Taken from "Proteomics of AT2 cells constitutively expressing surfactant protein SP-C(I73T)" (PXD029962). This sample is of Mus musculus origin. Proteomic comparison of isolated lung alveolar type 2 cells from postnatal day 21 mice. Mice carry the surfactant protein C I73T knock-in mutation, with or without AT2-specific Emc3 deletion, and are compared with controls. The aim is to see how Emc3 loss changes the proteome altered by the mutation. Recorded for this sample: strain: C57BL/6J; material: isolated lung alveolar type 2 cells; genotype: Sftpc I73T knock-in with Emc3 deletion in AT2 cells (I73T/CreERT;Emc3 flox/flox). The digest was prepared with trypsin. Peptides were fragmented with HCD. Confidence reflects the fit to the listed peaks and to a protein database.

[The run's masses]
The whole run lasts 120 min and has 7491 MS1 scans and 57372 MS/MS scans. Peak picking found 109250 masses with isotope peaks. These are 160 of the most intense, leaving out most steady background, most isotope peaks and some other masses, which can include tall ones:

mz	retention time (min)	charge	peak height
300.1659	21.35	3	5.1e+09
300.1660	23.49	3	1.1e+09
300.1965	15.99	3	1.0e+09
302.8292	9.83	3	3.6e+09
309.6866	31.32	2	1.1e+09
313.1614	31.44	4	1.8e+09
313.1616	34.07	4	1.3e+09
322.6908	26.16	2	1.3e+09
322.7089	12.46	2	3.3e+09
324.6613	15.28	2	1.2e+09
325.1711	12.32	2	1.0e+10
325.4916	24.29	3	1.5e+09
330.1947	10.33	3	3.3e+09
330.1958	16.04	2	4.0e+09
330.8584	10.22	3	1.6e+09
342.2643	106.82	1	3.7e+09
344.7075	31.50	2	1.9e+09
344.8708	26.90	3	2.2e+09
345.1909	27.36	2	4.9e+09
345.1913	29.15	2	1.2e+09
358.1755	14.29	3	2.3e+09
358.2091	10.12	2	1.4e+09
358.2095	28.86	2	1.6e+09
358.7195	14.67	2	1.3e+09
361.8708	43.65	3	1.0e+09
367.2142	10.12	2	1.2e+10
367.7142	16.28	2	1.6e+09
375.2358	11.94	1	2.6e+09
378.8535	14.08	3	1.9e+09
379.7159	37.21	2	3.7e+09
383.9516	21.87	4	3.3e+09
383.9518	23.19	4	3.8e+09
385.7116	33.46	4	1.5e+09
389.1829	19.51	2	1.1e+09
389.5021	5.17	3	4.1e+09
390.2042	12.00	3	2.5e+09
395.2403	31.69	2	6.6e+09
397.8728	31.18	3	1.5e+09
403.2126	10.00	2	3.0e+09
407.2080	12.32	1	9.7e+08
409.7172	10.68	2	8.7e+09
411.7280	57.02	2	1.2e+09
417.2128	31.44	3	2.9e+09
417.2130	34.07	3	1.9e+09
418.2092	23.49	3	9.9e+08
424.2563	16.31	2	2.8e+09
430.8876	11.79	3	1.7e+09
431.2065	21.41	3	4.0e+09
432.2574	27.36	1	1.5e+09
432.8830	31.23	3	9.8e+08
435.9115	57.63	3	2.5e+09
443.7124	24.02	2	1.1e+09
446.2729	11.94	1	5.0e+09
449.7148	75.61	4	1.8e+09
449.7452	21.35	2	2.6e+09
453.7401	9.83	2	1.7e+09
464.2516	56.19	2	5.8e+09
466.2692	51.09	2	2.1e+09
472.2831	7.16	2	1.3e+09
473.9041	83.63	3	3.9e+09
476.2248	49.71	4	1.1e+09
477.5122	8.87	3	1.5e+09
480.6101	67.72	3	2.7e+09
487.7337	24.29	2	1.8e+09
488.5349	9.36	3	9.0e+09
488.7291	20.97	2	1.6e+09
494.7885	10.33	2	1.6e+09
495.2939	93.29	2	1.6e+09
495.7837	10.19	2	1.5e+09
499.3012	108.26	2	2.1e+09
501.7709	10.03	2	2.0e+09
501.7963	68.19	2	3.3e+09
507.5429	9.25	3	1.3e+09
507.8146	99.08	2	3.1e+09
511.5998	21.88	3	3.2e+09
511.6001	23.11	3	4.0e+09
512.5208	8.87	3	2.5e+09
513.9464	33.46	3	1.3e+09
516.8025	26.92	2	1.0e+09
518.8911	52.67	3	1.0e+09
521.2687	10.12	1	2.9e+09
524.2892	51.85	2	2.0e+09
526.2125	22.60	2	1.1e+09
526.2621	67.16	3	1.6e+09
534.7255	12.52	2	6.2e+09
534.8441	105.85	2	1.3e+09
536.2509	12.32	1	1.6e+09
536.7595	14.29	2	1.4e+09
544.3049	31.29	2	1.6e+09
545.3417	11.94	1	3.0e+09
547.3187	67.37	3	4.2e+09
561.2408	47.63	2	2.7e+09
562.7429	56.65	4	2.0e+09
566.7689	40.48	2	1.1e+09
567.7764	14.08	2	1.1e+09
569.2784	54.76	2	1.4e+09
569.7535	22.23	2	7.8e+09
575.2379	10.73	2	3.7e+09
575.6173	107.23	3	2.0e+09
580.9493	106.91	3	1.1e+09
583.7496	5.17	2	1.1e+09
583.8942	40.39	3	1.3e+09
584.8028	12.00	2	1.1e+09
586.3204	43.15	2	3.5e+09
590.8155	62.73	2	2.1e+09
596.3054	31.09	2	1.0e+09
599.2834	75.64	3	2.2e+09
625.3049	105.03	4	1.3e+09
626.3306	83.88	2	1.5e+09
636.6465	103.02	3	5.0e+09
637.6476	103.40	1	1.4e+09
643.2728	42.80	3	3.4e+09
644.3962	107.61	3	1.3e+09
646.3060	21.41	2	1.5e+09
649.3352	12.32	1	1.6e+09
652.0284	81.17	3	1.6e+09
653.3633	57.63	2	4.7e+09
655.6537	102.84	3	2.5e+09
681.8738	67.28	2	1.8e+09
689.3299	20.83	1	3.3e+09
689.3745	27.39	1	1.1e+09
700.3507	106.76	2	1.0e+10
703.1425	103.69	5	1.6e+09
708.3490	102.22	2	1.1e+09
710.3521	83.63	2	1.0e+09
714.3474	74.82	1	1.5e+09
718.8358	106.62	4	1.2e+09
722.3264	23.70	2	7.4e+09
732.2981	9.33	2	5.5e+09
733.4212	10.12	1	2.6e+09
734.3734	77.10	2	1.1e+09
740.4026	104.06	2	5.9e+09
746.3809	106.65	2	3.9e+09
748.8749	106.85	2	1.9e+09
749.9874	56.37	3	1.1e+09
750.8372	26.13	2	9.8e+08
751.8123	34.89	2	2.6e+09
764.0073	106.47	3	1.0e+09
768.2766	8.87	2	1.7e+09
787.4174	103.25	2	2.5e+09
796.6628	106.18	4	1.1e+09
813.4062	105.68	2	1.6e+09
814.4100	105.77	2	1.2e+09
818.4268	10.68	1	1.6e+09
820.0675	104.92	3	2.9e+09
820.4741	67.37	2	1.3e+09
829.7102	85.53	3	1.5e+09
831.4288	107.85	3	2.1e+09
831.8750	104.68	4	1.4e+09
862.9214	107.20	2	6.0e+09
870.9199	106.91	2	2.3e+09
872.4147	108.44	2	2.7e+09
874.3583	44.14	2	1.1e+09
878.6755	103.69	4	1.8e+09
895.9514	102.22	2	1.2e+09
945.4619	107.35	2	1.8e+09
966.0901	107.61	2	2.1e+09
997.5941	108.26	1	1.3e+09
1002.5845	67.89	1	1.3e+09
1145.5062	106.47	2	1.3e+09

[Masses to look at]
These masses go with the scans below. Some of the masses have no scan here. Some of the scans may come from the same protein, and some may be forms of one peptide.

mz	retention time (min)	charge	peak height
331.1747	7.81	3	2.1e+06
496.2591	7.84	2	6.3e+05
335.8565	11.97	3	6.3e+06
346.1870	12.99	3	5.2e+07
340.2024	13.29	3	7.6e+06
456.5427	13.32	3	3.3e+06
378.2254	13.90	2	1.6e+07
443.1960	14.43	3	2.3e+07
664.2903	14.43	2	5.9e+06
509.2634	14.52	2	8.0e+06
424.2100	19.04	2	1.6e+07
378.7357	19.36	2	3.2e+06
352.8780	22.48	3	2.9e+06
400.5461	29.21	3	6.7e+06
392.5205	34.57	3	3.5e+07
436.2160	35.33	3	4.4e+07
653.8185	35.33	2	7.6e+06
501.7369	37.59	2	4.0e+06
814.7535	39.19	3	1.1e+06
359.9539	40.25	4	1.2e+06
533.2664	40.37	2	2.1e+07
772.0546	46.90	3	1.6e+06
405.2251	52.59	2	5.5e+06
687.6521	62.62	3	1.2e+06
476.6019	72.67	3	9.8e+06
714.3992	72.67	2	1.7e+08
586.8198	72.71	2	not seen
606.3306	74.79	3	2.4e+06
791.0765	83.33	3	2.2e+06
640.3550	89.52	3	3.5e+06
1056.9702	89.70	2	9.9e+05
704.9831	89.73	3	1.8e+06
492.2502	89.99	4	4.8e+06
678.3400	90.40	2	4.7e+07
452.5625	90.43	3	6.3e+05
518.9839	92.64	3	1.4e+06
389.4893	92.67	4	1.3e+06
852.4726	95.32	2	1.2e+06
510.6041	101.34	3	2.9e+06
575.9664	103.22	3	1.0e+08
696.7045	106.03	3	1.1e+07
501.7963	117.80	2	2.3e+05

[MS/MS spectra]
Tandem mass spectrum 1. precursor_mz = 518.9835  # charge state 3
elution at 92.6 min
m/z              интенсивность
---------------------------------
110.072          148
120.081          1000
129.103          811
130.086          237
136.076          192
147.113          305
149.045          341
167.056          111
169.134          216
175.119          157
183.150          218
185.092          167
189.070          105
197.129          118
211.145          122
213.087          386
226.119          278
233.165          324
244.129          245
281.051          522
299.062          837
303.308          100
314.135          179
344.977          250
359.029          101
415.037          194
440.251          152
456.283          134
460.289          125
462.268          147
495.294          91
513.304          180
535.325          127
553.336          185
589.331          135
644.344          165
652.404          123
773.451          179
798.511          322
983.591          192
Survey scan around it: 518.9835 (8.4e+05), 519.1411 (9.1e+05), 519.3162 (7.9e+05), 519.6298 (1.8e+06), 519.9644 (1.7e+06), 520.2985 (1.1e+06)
Peaks accounted for:
y_1	147.113
y_7	798.511
b_2	189.070
b_6	644.344
y_1-H2O	129.103
y_1-NH3	130.086
precursor-NH3³⁺	513.304
What it could be:
#1 MGVDKIIPVDKLVK: 0.90
Source protein: Microtubule-associated protein RP/EB family member 1 (Mapre1, Q61166)

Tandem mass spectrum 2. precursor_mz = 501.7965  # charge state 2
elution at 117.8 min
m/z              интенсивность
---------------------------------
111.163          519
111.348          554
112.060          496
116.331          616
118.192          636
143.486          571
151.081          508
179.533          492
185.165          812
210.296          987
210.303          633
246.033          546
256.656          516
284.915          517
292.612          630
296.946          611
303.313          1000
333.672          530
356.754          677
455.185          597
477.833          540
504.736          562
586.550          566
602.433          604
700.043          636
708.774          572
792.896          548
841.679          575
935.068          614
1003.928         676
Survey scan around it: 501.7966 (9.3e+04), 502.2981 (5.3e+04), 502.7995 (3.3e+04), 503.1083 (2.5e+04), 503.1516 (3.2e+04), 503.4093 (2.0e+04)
Peaks accounted for:
y_5	602.433
What it could be:
#1 SESPITLKK: 0.60
Source protein: Hydrocephalus-inducing protein (Hydin, Q80W93), if the peptide is right

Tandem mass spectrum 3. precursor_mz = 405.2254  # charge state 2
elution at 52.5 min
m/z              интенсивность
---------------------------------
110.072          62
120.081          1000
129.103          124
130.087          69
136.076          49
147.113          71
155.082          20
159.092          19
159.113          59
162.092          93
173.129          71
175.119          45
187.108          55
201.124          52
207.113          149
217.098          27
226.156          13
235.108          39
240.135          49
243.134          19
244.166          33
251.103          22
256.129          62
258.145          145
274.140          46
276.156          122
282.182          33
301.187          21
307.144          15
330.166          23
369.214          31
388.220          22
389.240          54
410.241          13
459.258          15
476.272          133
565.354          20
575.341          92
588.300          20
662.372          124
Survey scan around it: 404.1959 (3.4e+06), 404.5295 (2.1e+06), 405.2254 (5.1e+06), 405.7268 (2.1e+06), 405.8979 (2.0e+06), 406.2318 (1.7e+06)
Peaks accounted for:
y_1	147.113
y_2	276.156
y_3	389.240
y_4	476.272
y_5	575.341
y_6	662.372
b_2	235.108
y_1-H2O	129.103
y_1-NH3	130.087
y_2-H2O	258.145
b_2-H2O	217.098
a_2	207.113
SV-CO internal	159.113
SI-CO internal	173.129
SV internal	187.108
SI internal	201.124
IE internal	243.134
SVS-H2O internal	256.129
SVS internal	274.140
SIE internal	330.166
imm. F	120.081
What it could be:
#1 FSVSIEK: 0.99
Source protein: Myosin light chain kinase, smooth muscle (Mylk, Q6PDN3)
Probable co-eluting peptide: FKVPGVEASGPK/3 at m/z 405.90, with y_2 244.166, y_3 301.187, y_4 388.220, y_5 459.258, y_6 588.300

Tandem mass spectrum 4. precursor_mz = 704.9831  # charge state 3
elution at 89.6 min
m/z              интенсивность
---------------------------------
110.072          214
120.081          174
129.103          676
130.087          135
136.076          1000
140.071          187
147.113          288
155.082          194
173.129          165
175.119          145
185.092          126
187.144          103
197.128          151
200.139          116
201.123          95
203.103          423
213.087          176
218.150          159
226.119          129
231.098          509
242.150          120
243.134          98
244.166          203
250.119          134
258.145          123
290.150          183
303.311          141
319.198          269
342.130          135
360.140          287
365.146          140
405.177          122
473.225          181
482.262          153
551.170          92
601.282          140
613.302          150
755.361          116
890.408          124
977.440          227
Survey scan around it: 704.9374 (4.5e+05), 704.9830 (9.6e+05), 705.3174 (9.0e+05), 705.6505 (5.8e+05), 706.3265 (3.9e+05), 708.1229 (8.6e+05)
Peaks accounted for:
y_1	147.113
y_2	218.150
y_3	319.198
y_4	482.262
y_5	613.302
y_7	890.408
y_8	977.440
b_2	231.098
b_3	360.140
b_4	473.225
b_5	601.282
b_7	755.361
y_1-H2O	129.103
y_1-NH3	130.087
y_2-H2O	200.139
y_2-NH3	201.123
b_2-H2O	213.087
b_3-H2O	342.130
a_2	203.103
PG internal	155.082
QP internal	226.119
LQ internal	242.150
EL internal	243.134
SNY internal	365.146
PGYS internal	405.177
imm. Y	136.076
What it could be:
#1 TEELQPGYSMSNYMYTAK: 0.99
Source protein: Regulator of microtubule dynamics protein 2 (Rmdn2, Q8BSE0)

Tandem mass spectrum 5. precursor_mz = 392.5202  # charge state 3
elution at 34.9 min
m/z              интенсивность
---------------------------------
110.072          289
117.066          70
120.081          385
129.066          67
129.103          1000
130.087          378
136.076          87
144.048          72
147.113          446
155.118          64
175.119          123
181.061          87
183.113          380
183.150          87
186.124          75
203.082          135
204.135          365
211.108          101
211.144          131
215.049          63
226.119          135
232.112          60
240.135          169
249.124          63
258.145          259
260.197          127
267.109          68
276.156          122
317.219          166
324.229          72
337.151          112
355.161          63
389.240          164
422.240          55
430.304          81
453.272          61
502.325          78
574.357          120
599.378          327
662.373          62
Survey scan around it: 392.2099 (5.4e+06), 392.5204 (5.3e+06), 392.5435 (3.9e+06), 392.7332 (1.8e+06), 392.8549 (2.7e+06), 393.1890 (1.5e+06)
Peaks accounted for: none
What it could be: unidentified

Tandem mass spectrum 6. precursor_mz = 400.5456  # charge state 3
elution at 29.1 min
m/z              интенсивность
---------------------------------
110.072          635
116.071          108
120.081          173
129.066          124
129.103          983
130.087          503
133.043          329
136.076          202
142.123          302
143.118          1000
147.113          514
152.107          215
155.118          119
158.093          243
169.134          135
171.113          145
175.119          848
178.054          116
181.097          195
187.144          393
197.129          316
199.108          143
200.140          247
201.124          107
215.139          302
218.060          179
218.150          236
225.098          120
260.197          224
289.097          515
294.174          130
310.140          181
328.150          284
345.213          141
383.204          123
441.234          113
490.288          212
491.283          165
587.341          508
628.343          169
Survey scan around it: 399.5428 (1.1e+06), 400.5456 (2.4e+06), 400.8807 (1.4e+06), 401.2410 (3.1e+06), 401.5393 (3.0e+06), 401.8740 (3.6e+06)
Peaks accounted for: none
What it could be: unknown

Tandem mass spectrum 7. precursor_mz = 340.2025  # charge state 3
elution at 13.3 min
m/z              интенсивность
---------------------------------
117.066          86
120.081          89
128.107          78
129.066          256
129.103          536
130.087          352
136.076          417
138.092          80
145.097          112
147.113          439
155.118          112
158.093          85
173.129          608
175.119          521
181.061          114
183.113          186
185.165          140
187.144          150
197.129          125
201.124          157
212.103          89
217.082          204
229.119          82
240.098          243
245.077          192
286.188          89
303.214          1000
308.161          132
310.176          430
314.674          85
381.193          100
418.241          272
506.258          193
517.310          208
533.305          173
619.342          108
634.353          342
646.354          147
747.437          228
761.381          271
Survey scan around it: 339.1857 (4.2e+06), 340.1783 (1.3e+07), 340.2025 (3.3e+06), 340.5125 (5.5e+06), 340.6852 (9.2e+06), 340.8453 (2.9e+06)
Peaks accounted for:
y_1	147.113
y_2	303.214
y_4	533.305
y_5	634.353
y_6	747.437
y_1-H2O	129.103
y_1-NH3	130.087
y_2-NH3	286.188
a_2	145.097
What it could be:
#1 ATVLTTERK: 0.99
Source protein: Pre-mRNA-processing factor 19 (Prpf19, Q99KP6)
Probable co-eluting peptide: GSIDEVDKR/3 at m/z 340.18, with y_1 175.119, y_3 418.241, y_4 517.310, y_5 646.354, y_6 761.381

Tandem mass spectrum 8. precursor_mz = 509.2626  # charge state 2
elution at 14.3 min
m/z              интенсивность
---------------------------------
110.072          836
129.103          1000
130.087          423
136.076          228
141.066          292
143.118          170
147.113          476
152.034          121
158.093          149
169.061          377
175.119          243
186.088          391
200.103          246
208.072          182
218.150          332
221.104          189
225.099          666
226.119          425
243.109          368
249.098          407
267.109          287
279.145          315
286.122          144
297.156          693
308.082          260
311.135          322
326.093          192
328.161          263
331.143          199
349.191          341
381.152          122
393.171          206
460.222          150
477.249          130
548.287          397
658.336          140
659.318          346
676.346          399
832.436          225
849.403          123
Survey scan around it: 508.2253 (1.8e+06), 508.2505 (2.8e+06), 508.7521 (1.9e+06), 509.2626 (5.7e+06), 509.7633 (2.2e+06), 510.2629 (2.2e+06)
Peaks accounted for:
y_1	147.113
y_2	218.150
y_3	349.191
y_4	477.249
y_5	548.287
y_6	676.346
y_8	832.436
b_2	186.088
b_3	243.109
y_1-H2O	129.103
y_1-NH3	130.087
y_4-NH3	460.222
y_6-NH3	659.318
b_2-NH3	169.061
b_3-H2O	225.099
a_2	158.093
QA internal	200.103
QAQ internal	328.161
AQM internal	331.143
What it could be:
#1 ANGVQAQMAK: 0.99
Source protein: RNA-binding motif, single-stranded-interacting protein 1 (Rbms1, Q91W59) (or a close relative)

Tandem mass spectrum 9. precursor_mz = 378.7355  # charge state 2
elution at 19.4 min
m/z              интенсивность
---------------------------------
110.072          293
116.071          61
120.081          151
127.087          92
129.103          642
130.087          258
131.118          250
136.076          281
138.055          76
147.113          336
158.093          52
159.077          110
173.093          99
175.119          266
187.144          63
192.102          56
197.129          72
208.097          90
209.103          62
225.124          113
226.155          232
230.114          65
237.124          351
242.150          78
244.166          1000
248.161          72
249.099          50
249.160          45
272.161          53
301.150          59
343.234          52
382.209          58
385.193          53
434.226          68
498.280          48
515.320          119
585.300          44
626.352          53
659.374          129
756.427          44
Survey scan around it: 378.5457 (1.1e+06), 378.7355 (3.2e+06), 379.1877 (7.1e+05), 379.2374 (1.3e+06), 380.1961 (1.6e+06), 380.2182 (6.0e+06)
Peaks accounted for:
y_1	147.113
y_2	244.166
y_3	343.234
y_5	515.320
b_2	242.150
y_1-H2O	129.103
y_1-NH3	130.087
y_2-H2O	226.155
y_5-H2O²⁺	249.160
y_6-NH3	626.352
b_2-NH3	225.124
TAV internal	272.161
QTA internal	301.150
What it could be:
#1 LQTAVPK: 0.65
Source protein: Caldesmon 1 (Cald1, E9QA15), if the peptide is right

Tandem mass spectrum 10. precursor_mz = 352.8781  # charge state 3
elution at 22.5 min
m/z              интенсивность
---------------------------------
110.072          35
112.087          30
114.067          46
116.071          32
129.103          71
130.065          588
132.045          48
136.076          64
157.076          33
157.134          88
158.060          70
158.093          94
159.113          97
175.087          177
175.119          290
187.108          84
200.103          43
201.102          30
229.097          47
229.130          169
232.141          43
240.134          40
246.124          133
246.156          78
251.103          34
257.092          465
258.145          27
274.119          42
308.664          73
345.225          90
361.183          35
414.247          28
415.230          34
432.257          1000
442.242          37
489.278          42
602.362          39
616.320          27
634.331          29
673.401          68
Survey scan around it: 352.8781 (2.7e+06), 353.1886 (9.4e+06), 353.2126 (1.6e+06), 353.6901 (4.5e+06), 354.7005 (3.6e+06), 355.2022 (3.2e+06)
Peaks accounted for:
y_1	175.119
y_2	232.141
y_3	361.183
y_4	489.278
y_5	602.362
y_6	673.401
y_1-NH3	158.093
a_2	157.134
imm. R-NH3	112.087
What it could be:
#1 ALAQALKEGR: 0.99
Source protein: C-terminal-binding protein 1 (Ctbp1, O88712) (or a close relative)

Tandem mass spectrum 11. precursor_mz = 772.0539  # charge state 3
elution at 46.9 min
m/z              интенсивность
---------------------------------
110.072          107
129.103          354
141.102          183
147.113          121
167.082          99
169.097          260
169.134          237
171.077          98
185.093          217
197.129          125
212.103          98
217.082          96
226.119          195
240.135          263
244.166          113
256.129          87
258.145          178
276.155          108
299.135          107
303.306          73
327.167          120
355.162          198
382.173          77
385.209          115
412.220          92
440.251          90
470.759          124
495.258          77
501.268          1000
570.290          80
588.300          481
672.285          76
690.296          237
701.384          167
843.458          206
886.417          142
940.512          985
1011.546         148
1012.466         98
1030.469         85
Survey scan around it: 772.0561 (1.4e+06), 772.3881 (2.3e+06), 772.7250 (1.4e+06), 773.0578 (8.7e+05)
Peaks accounted for:
y_1	147.113
y_2	276.155
y_4	501.268
y_5	588.300
y_6	701.384
y_8	843.458
y_9	940.512
y_9²⁺	470.759
y_10	1011.546
b_2	217.082
b_6	690.296
b_8	886.417
b_10	1030.469
y_1-H2O	129.103
y_2-H2O	258.145
y_5-H2O	570.290
b_3-H2O	327.167
b_6-H2O	672.285
b_10-H2O	1012.466
AP-CO internal	141.102
SP-H2O internal	167.082
AP internal	169.097
PV-CO internal	169.134
SP internal	185.093
PV internal	197.129
PQ internal	226.119
APA internal	240.135
PQE internal	355.162
PVSGA internal	412.220
PAALS internal	440.251
What it could be:
#1 TDKTDEPVSGATTAPAALSPQEK: 0.99
Source protein: Tensin-1 (Tns1, E9Q0S6)

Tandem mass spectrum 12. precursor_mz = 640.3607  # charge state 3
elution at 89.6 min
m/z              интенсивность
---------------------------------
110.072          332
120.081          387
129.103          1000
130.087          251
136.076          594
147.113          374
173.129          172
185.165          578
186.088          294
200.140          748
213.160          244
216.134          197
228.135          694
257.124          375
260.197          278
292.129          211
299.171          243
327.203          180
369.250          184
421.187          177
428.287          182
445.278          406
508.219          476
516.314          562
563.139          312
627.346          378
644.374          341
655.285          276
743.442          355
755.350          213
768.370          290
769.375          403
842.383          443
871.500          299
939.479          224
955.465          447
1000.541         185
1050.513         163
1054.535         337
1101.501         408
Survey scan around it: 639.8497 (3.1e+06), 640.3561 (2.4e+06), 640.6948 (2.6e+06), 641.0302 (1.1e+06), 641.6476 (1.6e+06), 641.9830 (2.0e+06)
Peaks accounted for:
y_1	147.113
y_2	260.197
y_4	445.278
y_5	516.314
y_6	644.374
y_7	743.442
y_9	871.500
y_10	1000.541
b_2	216.134
b_4	428.287
y_1-H2O	129.103
y_1-NH3	130.087
y_6-NH3	627.346
GAV internal	228.135
QAG internal	257.124
AVQ internal	299.171
imm. Y	136.076
What it could be:
#1 SKVIYQSLEGAVQAGQLK: 0.99
Source protein: Plectin (Plec, Q9QXS1)
Probable co-eluting peptide: LVQGILFSC[+57.0215]GGK/2 at m/z 639.85, with b_2 213.160, y_4 421.187, y_5 508.219, y_6 655.285, y_7 768.370

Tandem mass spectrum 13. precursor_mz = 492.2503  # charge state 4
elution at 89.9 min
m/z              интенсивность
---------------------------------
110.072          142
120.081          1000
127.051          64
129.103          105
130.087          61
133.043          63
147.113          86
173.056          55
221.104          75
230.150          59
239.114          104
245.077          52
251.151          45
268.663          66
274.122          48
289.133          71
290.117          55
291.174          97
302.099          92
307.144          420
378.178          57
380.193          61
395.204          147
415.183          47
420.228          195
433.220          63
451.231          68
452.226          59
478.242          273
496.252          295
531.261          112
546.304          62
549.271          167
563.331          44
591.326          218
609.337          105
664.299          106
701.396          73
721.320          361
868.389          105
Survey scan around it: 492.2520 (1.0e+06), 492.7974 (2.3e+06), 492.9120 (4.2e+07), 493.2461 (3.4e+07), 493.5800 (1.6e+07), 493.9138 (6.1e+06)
Peaks accounted for: none
What it could be: unassigned

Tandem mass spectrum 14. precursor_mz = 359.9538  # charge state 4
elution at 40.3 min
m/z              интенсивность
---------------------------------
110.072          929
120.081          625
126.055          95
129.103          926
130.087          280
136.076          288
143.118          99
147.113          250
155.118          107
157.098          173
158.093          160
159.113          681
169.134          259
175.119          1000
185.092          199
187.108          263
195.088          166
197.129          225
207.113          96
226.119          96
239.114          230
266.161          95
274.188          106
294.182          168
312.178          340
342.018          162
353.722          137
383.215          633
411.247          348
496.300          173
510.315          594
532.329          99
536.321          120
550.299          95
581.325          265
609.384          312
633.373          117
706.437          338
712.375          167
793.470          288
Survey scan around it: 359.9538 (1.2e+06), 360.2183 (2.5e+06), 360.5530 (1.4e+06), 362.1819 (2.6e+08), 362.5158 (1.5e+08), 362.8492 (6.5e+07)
Peaks accounted for:
y_1	147.113
y_2	294.182
y_4	536.321
y_5	633.373
y_1-H2O	129.103
y_1-NH3	130.087
imm. F	120.081
What it could be:
#1 KFAELQSPNKFK: 0.90
Source protein: Cytosolic non-specific dipeptidase (Cndp2, Q9D1A2)

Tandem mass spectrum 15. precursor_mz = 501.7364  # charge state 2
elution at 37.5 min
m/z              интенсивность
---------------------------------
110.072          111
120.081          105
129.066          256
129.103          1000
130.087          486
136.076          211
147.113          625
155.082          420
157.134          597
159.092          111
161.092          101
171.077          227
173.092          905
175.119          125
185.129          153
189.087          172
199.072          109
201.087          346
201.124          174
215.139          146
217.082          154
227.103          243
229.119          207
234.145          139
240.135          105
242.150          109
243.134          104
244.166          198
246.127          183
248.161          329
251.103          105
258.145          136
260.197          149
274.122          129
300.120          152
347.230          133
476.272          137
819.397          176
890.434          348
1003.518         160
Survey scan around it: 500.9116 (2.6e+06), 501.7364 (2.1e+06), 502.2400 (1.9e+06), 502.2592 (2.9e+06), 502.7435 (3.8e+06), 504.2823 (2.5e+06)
Peaks accounted for:
y_1	147.113
y_2	260.197
b_2	201.087
y_1-H2O	129.103
y_1-NH3	130.087
a_2	173.092
imm. H	110.072
What it could be:
#1 EAEEM[+15.9949]HIK: 0.90
Source protein: Amyloid protein-binding protein 2 (Appbp2, Q9DAX9)

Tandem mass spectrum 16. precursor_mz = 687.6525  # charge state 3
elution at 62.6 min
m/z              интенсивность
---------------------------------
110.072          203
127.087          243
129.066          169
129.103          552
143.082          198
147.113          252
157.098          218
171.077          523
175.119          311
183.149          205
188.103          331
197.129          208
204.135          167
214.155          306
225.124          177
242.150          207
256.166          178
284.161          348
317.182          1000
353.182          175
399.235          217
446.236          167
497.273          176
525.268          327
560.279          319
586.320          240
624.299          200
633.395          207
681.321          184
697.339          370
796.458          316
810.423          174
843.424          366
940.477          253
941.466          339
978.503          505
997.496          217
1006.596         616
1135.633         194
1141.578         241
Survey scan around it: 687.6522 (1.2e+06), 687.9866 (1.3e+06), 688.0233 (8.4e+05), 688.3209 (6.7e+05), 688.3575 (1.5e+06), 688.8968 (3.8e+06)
Peaks accounted for:
y_1	175.119
y_4	446.236
y_5	560.279
y_6	697.339
y_7	810.423
y_8	941.466
y_10	1141.578
b_2	157.098
a_2	129.103
imm. H	110.072
What it could be:
#1 VGEC[+57.0215]SC[+57.0215]QVSLMLHNSPSR: 0.90
Source protein: Myosin light chain kinase, smooth muscle (Mylk, Q6PDN3)

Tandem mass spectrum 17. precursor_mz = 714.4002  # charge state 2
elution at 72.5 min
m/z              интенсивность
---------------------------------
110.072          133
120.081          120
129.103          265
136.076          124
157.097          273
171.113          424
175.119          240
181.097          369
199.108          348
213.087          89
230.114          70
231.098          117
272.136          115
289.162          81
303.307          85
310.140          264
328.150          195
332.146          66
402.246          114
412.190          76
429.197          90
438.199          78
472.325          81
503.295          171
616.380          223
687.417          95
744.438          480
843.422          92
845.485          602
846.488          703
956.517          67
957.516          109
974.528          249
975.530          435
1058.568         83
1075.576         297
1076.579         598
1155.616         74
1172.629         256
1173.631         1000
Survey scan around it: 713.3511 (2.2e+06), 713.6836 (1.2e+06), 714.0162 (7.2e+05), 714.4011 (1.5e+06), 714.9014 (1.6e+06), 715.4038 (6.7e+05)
Peaks accounted for:
y_1	175.119
y_2	289.162
y_3	402.246
y_4	503.295
y_5	616.380
y_6	687.417
y_7	744.438
y_8	845.485
y_9	974.528
y_10	1075.576
y_11	1172.629
b_2	157.097
y_2-NH3	272.136
y_9-H2O	956.517
a_2	129.103
PT-CO internal	171.113
PT-H2O internal	181.097
PT internal	199.108
TE-H2O internal	213.087
TGA internal	230.114
TE internal	231.098
PTE-H2O internal	310.140
PTE internal	328.150
TET internal	332.146
PTET internal	429.197
What it could be:
#1 VGVPTETGALTLNR: 0.99
Source protein: 3-ketoacyl-CoA thiolase, mitochondrial (Acaa2, Q8BWT1)

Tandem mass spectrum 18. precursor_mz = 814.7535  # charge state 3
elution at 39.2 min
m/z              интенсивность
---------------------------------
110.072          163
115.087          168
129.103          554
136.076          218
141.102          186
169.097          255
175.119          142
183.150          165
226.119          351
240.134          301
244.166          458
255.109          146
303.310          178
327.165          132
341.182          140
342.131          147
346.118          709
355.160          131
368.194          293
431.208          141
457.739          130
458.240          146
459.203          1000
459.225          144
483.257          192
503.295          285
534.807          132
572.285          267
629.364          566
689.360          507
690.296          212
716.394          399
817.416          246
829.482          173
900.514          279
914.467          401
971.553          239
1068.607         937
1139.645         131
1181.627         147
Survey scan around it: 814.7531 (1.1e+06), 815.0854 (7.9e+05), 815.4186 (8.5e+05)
Relative to scan 11, this peptide measures about 128.10 Da heavier. Shared peaks include that scan's b_6. Shifted by that mass: that scan's y_4 to 629.364 (y_5 here), y_5 to 716.394 (y_6 here), y_6 to 829.482 (y_7 here), y_8 to 971.553 (y_9 here), y_9 to 1068.607 (y_10 here).
Peaks accounted for:
y_5	629.364
y_6	716.394
y_7	829.482
y_8	900.514
y_9	971.553
y_10	1068.607
y_10²⁺	534.807
y_11	1139.645
b_6	690.296
y_1-H2O	129.103
b_3-H2O	327.165
APA internal	240.134
PVSG internal	341.182
DEP internal	342.131
PQE internal	355.160
PQEK internal	483.257
What it could be:
#1 TDKTDEPVSGATTAPAALSPQEKK: 0.90
Source protein: Tensin-1 (Tns1, E9Q0S6)

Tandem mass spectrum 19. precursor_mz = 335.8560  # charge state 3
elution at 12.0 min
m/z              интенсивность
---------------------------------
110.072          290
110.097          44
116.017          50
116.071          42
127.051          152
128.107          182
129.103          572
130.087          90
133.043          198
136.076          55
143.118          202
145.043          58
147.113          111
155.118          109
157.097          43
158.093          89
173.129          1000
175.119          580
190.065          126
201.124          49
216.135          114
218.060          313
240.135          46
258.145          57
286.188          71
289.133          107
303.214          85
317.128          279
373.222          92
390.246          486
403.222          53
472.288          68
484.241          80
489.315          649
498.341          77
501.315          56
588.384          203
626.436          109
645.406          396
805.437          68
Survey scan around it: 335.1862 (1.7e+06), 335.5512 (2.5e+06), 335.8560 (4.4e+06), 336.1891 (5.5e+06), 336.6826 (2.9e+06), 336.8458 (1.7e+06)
Peaks accounted for:
y_1	175.119
y_2	303.214
y_3	390.246
y_4	489.315
y_5	588.384
y_6	645.406
y_7	805.437
y_7²⁺	403.222
b_2	201.124
y_1-NH3	158.093
y_2-NH3	286.188
y_3-NH3	373.222
y_4-NH3	472.288
a_2	173.129
GV-CO internal	129.103
GV internal	157.097
C[+57.0215]G-CO internal	190.065
SK internal	216.135
C[+57.0215]G internal	218.060
VC[+57.0215]G internal	317.128
imm. C(cam)	133.043
What it could be:
#1 TVC[+57.0215]GVVSKR: 0.99
Source protein: Hexokinase-1 (Hk1, P17710)

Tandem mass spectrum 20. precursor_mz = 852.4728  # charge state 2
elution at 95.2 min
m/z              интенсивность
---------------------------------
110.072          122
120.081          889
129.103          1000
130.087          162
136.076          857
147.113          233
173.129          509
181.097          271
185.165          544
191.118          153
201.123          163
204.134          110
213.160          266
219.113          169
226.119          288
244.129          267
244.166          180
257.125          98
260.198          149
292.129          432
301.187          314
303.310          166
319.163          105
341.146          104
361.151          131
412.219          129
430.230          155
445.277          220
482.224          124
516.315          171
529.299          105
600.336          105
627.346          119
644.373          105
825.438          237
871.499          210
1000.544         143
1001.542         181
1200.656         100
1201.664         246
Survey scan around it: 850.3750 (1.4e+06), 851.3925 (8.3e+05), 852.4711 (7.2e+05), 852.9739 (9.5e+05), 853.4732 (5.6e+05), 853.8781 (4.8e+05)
Relative to scan 12, this peptide measures about 215.13 Da lighter. Recurring here: that scan's y_1, y_2, y_4, y_5, y_6, y_9 and y_10. Moved by the same mass: that scan's b_4 to 213.160 (b_2 here).
Peaks accounted for:
y_1	147.113
y_2	260.198
y_4	445.277
y_5	516.315
y_6	644.373
y_9	871.499
y_10	1000.544
y_12	1200.656
b_2	213.160
y_1-H2O	129.103
y_1-NH3	130.087
y_6-NH3	627.346
a_2	185.165
QAG internal	257.125
imm. Y	136.076
What it could be:
#1 VIYQSLEGAVQAGQLK: 0.99
Source protein: Plectin (Plec, Q9QXS1)

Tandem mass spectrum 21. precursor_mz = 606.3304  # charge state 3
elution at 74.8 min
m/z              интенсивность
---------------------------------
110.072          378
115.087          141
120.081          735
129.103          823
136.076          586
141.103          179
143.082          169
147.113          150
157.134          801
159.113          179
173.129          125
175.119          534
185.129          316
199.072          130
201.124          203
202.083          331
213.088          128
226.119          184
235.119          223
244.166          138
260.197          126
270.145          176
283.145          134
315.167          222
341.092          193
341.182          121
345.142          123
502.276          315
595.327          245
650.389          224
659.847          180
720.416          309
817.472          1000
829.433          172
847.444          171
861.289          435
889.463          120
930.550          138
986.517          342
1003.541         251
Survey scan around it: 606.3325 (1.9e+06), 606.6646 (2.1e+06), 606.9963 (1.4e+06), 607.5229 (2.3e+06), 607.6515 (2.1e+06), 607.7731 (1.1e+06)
Peaks accounted for:
y_1	175.119
y_9	1003.541
y_9²⁺	502.276
y_11²⁺	595.327
y_12²⁺	659.847
b_2	185.129
y_8-NH3	889.463
y_9-NH3	986.517
a_2	157.134
a_3	244.166
LSN internal	315.167
SVPG internal	341.182
imm. Y	136.076
What it could be:
#1 ALSNLESVPGGYNALRR: 0.90
Source protein: Ubiquilin-4 (Ubqln4, Q99NB8)

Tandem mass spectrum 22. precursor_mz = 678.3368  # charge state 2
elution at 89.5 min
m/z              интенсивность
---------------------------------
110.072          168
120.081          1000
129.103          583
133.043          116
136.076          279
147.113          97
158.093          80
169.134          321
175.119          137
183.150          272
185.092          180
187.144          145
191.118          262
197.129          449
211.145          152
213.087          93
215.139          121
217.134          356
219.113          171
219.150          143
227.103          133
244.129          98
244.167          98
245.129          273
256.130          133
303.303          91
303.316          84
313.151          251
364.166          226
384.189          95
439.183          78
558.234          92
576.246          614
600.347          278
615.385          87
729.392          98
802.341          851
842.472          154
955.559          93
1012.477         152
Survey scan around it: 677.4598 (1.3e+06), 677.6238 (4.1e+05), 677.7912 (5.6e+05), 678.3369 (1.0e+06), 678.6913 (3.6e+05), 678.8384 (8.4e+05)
Peaks accounted for:
y_1	147.113
y_3	364.166
y_5	576.246
y_7	802.341
y_9	1012.477
b_2	197.129
y_1-H2O	129.103
y_5-H2O	558.234
a_2	169.134
PI-CO internal	183.150
PD-CO internal	185.092
PI internal	211.145
PD internal	213.087
PF-CO internal	217.134
PE internal	227.103
PF internal	245.129
PEPD internal	439.183
imm. F	120.081
imm. C(cam)	133.043
What it could be:
#1 VPFPIPEPDGC[+57.0215]K: 0.99
Source protein: NPC intracellular cholesterol transporter 2 (Npc2, Q9Z0J0)

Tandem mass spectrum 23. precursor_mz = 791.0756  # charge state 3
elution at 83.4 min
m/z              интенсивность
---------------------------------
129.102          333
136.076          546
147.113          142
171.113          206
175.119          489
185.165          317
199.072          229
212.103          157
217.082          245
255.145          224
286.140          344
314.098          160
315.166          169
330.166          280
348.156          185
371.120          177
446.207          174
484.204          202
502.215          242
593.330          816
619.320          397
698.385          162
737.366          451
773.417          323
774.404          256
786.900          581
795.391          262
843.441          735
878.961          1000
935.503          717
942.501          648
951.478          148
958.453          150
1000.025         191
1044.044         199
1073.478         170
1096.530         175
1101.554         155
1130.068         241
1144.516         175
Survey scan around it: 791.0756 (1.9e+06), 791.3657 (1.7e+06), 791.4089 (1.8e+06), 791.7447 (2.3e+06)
Peaks accounted for:
y_1	175.119
y_7	774.404
y_9	942.501
y_13²⁺	737.366
y_14²⁺	786.900
y_15²⁺	843.441
y_16²⁺	878.961
y_17²⁺	935.503
y_18²⁺	1000.025
b_2	171.113
b_3	286.140
b_5	502.215
y_2-NH3	255.145
b_5-H2O	484.204
SE-H2O internal	199.072
SE internal	217.082
SEL internal	330.166
What it could be:
#1 LGDSELALVC[+57.0215]SQRPASLSQSPR: 0.99
Source protein: WD repeat-containing protein 91 (Wdr91, Q7TMQ7)

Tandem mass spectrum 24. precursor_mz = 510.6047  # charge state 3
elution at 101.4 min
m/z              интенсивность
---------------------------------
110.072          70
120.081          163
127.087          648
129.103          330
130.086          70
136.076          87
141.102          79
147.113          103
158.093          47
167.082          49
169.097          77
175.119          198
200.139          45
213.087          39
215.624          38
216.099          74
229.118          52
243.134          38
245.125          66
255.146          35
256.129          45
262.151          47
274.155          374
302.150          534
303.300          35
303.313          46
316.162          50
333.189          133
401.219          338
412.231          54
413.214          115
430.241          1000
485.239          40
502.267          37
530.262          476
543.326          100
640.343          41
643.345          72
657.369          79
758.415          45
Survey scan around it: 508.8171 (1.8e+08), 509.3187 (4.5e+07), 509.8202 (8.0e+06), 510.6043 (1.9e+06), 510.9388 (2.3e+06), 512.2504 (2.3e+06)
Peaks accounted for:
y_1	175.119
y_2	262.151
y_3	333.189
y_4	430.241
y_4²⁺	215.624
y_5	543.326
y_6	657.369
y_7	758.415
b_2	302.150
b_3	401.219
b_4	530.262
b_5	643.345
y_1-NH3	158.093
y_2-NH3	245.125
y_3-NH3	316.162
y_4-H2O	412.231
y_4-NH3	413.214
y_6-NH3	640.343
a_1	127.087
a_2	274.155
a_4	502.267
PA-CO internal	141.102
PA internal	169.097
TN internal	216.099
VE internal	229.118
EL internal	243.134
PAS internal	256.129
imm. F	120.081
What it could be:
#1 [+57.0215]-PFVELETNLPASR: 0.75
Source protein: D-dopachrome decarboxylase (Ddt, O35215), if the peptide is right

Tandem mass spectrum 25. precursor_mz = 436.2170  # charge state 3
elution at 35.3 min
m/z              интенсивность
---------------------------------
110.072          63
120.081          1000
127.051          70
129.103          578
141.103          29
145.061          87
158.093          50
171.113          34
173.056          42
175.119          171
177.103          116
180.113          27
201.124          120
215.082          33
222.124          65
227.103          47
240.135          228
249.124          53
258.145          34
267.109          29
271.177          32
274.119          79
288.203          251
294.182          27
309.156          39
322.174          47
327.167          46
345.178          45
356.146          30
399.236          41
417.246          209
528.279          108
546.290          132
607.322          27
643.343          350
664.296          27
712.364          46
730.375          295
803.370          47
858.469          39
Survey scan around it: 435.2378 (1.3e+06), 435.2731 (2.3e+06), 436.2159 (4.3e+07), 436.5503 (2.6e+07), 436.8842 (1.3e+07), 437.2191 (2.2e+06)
Peaks accounted for:
y_1	175.119
y_2	288.203
y_3	417.246
y_4	546.290
y_5	643.343
y_5²⁺	322.174
y_6	730.375
y_7	858.469
b_2	173.056
b_6	664.296
y_1-NH3	158.093
y_2-NH3	271.177
y_3-H2O	399.236
y_4-H2O	528.279
y_6-H2O	712.364
a_2	145.061
PE internal	227.103
EK-H2O internal	240.135
EK internal	258.145
EKS-H2O internal	327.167
EKS internal	345.178
PEE internal	356.146
imm. F	120.081
What it could be:
#1 DGFEKSPEELR: 0.99
Source protein: Thiosulfate sulfurtransferase (Tst, P52196)

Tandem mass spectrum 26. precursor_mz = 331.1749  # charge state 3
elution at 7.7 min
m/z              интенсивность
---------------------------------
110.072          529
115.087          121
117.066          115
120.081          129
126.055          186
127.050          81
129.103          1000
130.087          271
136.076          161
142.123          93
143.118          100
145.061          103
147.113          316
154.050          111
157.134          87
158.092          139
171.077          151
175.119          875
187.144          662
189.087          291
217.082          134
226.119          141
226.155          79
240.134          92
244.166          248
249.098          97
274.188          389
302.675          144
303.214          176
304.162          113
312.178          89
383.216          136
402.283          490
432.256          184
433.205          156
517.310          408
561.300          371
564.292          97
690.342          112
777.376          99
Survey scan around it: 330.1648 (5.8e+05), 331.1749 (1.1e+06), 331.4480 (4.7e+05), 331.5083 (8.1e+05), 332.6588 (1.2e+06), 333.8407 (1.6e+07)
Peaks accounted for:
y_1	147.113
y_2	303.214
y_3	432.256
y_4	561.300
y_5	690.342
y_6	777.376
y_1-H2O	129.103
y_1-NH3	130.087
a_2	187.144
What it could be:
#1 TISEEERK: 0.98
Source protein: Myosin light chain kinase, smooth muscle (Mylk, Q6PDN3) (or a close relative)

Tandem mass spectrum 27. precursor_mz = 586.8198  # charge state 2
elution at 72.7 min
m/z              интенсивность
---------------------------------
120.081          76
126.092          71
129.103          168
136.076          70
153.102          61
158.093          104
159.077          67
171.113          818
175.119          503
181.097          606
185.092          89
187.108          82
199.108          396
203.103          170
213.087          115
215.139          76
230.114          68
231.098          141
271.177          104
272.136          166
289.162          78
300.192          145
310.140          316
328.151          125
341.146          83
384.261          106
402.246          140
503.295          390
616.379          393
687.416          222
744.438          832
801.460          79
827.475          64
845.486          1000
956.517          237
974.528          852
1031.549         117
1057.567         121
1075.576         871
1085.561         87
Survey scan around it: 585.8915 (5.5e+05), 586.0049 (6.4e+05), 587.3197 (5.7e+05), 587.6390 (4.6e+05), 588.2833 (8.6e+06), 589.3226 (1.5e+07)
Against scan 17, the neutral mass is about 255.16 Da lighter. Shared peaks include scan 17's y_3, y_4, y_5, y_6, y_7, y_8, y_9 and y_10.
Peaks accounted for:
y_1	175.119
y_2	289.162
y_3	402.246
y_4	503.295
y_5	616.379
y_6	687.416
y_7	744.438
y_8	845.486
y_9	974.528
y_10	1075.576
b_2	199.108
b_3	328.151
y_1-NH3	158.093
y_2-NH3	272.136
y_8-H2O	827.475
y_9-H2O	956.517
y_10-H2O	1057.567
b_2-H2O	181.097
b_3-H2O	310.140
a_2	171.113
TG internal	159.077
TE-CO internal	203.103
TE-H2O internal	213.087
LT internal	215.139
TGA internal	230.114
TE internal	231.098
What it could be:
#1 PTETGALTLNR: 0.99
Source protein: 3-ketoacyl-CoA thiolase, mitochondrial (Acaa2, Q8BWT1)

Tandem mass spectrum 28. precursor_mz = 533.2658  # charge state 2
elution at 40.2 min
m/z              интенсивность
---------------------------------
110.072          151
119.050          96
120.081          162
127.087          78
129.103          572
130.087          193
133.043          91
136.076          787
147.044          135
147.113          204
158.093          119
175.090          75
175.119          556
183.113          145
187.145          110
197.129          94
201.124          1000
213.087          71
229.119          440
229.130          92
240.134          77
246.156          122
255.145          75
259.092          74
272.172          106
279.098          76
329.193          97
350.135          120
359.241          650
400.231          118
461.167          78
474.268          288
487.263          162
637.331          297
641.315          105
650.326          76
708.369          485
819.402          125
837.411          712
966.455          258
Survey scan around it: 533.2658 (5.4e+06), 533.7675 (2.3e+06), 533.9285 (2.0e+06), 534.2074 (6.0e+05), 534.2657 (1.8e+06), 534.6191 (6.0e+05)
Peaks accounted for:
y_1	175.119
y_2	246.156
y_3	359.241
y_4	474.268
y_5	637.331
y_6	708.369
y_7	837.411
y_8	966.455
b_2	229.119
y_1-NH3	158.093
y_2-NH3	229.130
y_7-H2O	819.402
a_2	201.124
EE internal	259.092
YD internal	279.098
AYD internal	350.135
imm. Y	136.076
What it could be:
#1 VEEAYDLAR: 0.99
Source protein: Proteasome subunit beta type-5 (Psmb5, O55234)

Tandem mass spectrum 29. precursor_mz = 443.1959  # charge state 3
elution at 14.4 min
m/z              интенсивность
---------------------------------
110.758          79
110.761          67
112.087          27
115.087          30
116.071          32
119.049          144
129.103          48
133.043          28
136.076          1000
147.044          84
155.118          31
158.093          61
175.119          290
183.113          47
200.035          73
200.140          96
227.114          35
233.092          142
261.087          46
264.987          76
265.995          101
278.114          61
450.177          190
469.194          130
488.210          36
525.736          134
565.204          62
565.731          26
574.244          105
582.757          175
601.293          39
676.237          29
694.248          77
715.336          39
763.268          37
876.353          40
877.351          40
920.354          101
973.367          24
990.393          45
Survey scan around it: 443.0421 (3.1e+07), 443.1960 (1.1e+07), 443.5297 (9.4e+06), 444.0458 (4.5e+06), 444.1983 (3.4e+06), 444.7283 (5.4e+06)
Peaks accounted for:
y_1	175.119
y_3	450.177
y_4	565.204
y_5	694.248
y_7²⁺	469.194
y_8²⁺	525.736
y_9²⁺	582.757
b_2	278.114
y_1-NH3	158.093
y_5-H2O	676.237
y_7-NH3	920.354
y_9-NH3²⁺	574.244
b_2-NH3	261.087
SRED internal	488.210
imm. R-NH3	112.087
imm. C(cam)	133.043
imm. Y	136.076
What it could be:
#1 YNISREDC[+57.0215]DR: 0.99
Source protein: 3-ketoacyl-CoA thiolase, mitochondrial (Acaa2, Q8BWT1)

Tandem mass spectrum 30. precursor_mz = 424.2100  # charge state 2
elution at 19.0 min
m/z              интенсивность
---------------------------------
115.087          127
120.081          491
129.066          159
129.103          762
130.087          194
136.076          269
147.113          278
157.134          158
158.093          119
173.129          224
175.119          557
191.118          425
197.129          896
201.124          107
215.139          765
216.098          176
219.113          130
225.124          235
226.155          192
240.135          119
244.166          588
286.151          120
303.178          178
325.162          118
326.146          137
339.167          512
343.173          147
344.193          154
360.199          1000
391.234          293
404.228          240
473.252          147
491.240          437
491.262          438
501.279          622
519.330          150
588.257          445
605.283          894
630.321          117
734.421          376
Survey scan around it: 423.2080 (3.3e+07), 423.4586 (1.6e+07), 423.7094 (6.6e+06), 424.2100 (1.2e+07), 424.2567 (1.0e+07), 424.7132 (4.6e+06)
Peaks accounted for:
y_1	175.119
y_2	303.178
y_3	360.199
y_4	491.240
y_5	605.283
y_1-NH3	158.093
y_2-NH3	286.151
y_3-NH3	343.173
y_5-NH3	588.257
b_2-H2O	225.124
b_3-H2O	339.167
a_2	215.139
What it could be:
#1 ELNMGQR: 0.99
Source protein: Medium-chain specific acyl-CoA dehydrogenase, mitochondrial (Acadm, P45952)

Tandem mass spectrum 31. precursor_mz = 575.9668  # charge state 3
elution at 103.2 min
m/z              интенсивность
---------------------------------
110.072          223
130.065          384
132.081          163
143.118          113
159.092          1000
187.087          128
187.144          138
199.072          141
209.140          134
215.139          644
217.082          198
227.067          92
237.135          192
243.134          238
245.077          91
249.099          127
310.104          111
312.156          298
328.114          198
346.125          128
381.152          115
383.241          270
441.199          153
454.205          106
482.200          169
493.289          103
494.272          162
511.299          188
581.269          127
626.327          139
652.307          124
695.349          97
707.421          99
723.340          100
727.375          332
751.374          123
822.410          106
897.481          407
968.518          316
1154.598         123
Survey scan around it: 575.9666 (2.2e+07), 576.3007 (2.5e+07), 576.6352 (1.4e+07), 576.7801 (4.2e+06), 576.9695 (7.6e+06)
Peaks accounted for:
y_3	383.241
y_4	511.299
y_5	626.327
y_6	727.375
y_8	897.481
y_9	968.518
y_10	1154.598
b_2	243.134
y_4-H2O	493.289
y_4-NH3	494.272
b_4-H2O	441.199
a_2	215.139
DT-H2O internal	199.072
HV-CO internal	209.140
DT internal	217.082
ED-H2O internal	227.067
HV internal	237.135
ED internal	245.077
EDT-H2O internal	328.114
EDT internal	346.125
DQH internal	381.152
TDQH internal	482.200
imm. H	110.072
imm. W	159.092
What it could be:
#1 LEDTLWAGLTDQHVK: 0.99
Source protein: 3-ketoacyl-CoA thiolase, mitochondrial (Acaa2, Q8BWT1)

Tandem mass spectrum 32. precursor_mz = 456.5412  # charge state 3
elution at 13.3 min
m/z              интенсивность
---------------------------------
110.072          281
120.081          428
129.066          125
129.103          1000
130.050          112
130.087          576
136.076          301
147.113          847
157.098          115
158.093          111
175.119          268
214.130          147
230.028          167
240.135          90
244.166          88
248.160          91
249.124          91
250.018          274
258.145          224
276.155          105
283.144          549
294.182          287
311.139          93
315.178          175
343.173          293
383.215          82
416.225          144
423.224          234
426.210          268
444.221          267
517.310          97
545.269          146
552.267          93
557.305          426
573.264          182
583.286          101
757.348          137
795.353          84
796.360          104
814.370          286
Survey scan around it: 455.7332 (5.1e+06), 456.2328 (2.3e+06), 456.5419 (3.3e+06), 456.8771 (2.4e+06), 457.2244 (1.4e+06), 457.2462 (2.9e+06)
Peaks accounted for:
y_1	147.113
y_2	276.155
y_3	423.224
y_4	552.267
y_6	795.353
b_2	214.130
b_3	343.173
b_4	444.221
b_5	573.264
y_1-H2O	129.103
y_1-NH3	130.087
y_2-H2O	258.145
b_4-H2O	426.210
a_3	315.178
a_4	416.225
a_5	545.269
imm. F	120.081
What it could be:
#1 RGETENEEFEK: 0.99
Source protein: Caldesmon 1 (Cald1, E9QA15)

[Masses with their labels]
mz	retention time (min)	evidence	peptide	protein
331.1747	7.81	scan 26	TISEEERK	Mylk (or a close relative)
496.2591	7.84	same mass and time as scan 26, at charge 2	TISEEERK	Mylk (or a close relative)
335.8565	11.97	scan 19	TVC[+57.0215]GVVSKR	Hk1
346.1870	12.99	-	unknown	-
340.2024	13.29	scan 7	ATVLTTERK	Prpf19
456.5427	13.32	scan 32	RGETENEEFEK	Cald1
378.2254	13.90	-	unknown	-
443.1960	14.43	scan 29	YNISREDC[+57.0215]DR	Acaa2
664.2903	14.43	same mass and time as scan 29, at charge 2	YNISREDC[+57.0215]DR	Acaa2
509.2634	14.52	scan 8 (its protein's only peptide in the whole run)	ANGVQAQMAK	Rbms1 (or a close relative) (rests on one peptide)
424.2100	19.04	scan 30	ELNMGQR	Acadm
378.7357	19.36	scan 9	LQTAVPK (uncertain)	Cald1, if the peptide is right
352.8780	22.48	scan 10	ALAQALKEGR	Ctbp1 (or a close relative)
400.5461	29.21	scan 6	unknown	-
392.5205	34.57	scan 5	unknown	-
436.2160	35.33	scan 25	DGFEKSPEELR	Tst
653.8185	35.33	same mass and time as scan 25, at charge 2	DGFEKSPEELR	Tst
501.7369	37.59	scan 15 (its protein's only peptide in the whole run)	EAEEM[+15.9949]HIK	Appbp2 (rests on one peptide)
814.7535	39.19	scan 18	TDKTDEPVSGATTAPAALSPQEKK	Tns1
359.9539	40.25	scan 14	KFAELQSPNKFK	Cndp2
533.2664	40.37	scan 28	VEEAYDLAR	Psmb5
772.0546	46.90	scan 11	TDKTDEPVSGATTAPAALSPQEK	Tns1
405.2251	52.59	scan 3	FSVSIEK	Mylk
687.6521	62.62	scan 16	VGEC[+57.0215]SC[+57.0215]QVSLMLHNSPSR	Mylk
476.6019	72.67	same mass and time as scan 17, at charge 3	VGVPTETGALTLNR	Acaa2
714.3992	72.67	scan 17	VGVPTETGALTLNR	Acaa2
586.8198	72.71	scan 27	PTETGALTLNR	Acaa2
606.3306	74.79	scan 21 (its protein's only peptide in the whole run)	ALSNLESVPGGYNALRR	Ubqln4 (rests on one peptide)
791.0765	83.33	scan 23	LGDSELALVC[+57.0215]SQRPASLSQSPR	Wdr91
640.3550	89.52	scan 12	SKVIYQSLEGAVQAGQLK	Plec
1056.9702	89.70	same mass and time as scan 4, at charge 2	TEELQPGYSMSNYMYTAK	Rmdn2
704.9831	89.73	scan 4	TEELQPGYSMSNYMYTAK	Rmdn2
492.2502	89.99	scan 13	unknown	-
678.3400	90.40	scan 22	VPFPIPEPDGC[+57.0215]K	Npc2
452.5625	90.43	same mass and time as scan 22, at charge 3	VPFPIPEPDGC[+57.0215]K	Npc2
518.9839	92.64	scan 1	MGVDKIIPVDKLVK	Mapre1
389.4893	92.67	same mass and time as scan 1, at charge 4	MGVDKIIPVDKLVK	Mapre1
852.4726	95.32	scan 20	VIYQSLEGAVQAGQLK	Plec
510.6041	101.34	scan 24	[+57.0215]-PFVELETNLPASR (uncertain)	Ddt, if the peptide is right
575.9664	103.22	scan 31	LEDTLWAGLTDQHVK	Acaa2
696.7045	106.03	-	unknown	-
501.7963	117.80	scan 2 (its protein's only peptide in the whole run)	SESPITLKK (uncertain)	Hydin, if the peptide is right (rests on one peptide)

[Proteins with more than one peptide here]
- Scans 3, 16 and 26: 3 peptides of Myosin light chain kinase, smooth muscle (Mylk, Q6PDN3). These scans cover residues 788-805, 925-932 and 1175-1181 of its 1941 residues. 1 of the peptides could also come from a close relative.
- Scans 11 and 18: 2 peptides of Tensin-1 (Tns1, E9Q0S6). These scans cover residues 586-609 of its 1888 residues.
- Scans 12 and 20: 2 peptides of Plectin (Plec, Q9QXS1). These scans cover residues 487-504 of its 4691 residues.
- Scans 17, 27, 29 and 31: 4 peptides of 3-ketoacyl-CoA thiolase, mitochondrial (Acaa2, Q8BWT1). These scans cover residues 77-90, 144-158 and 172-181 of its 397 residues.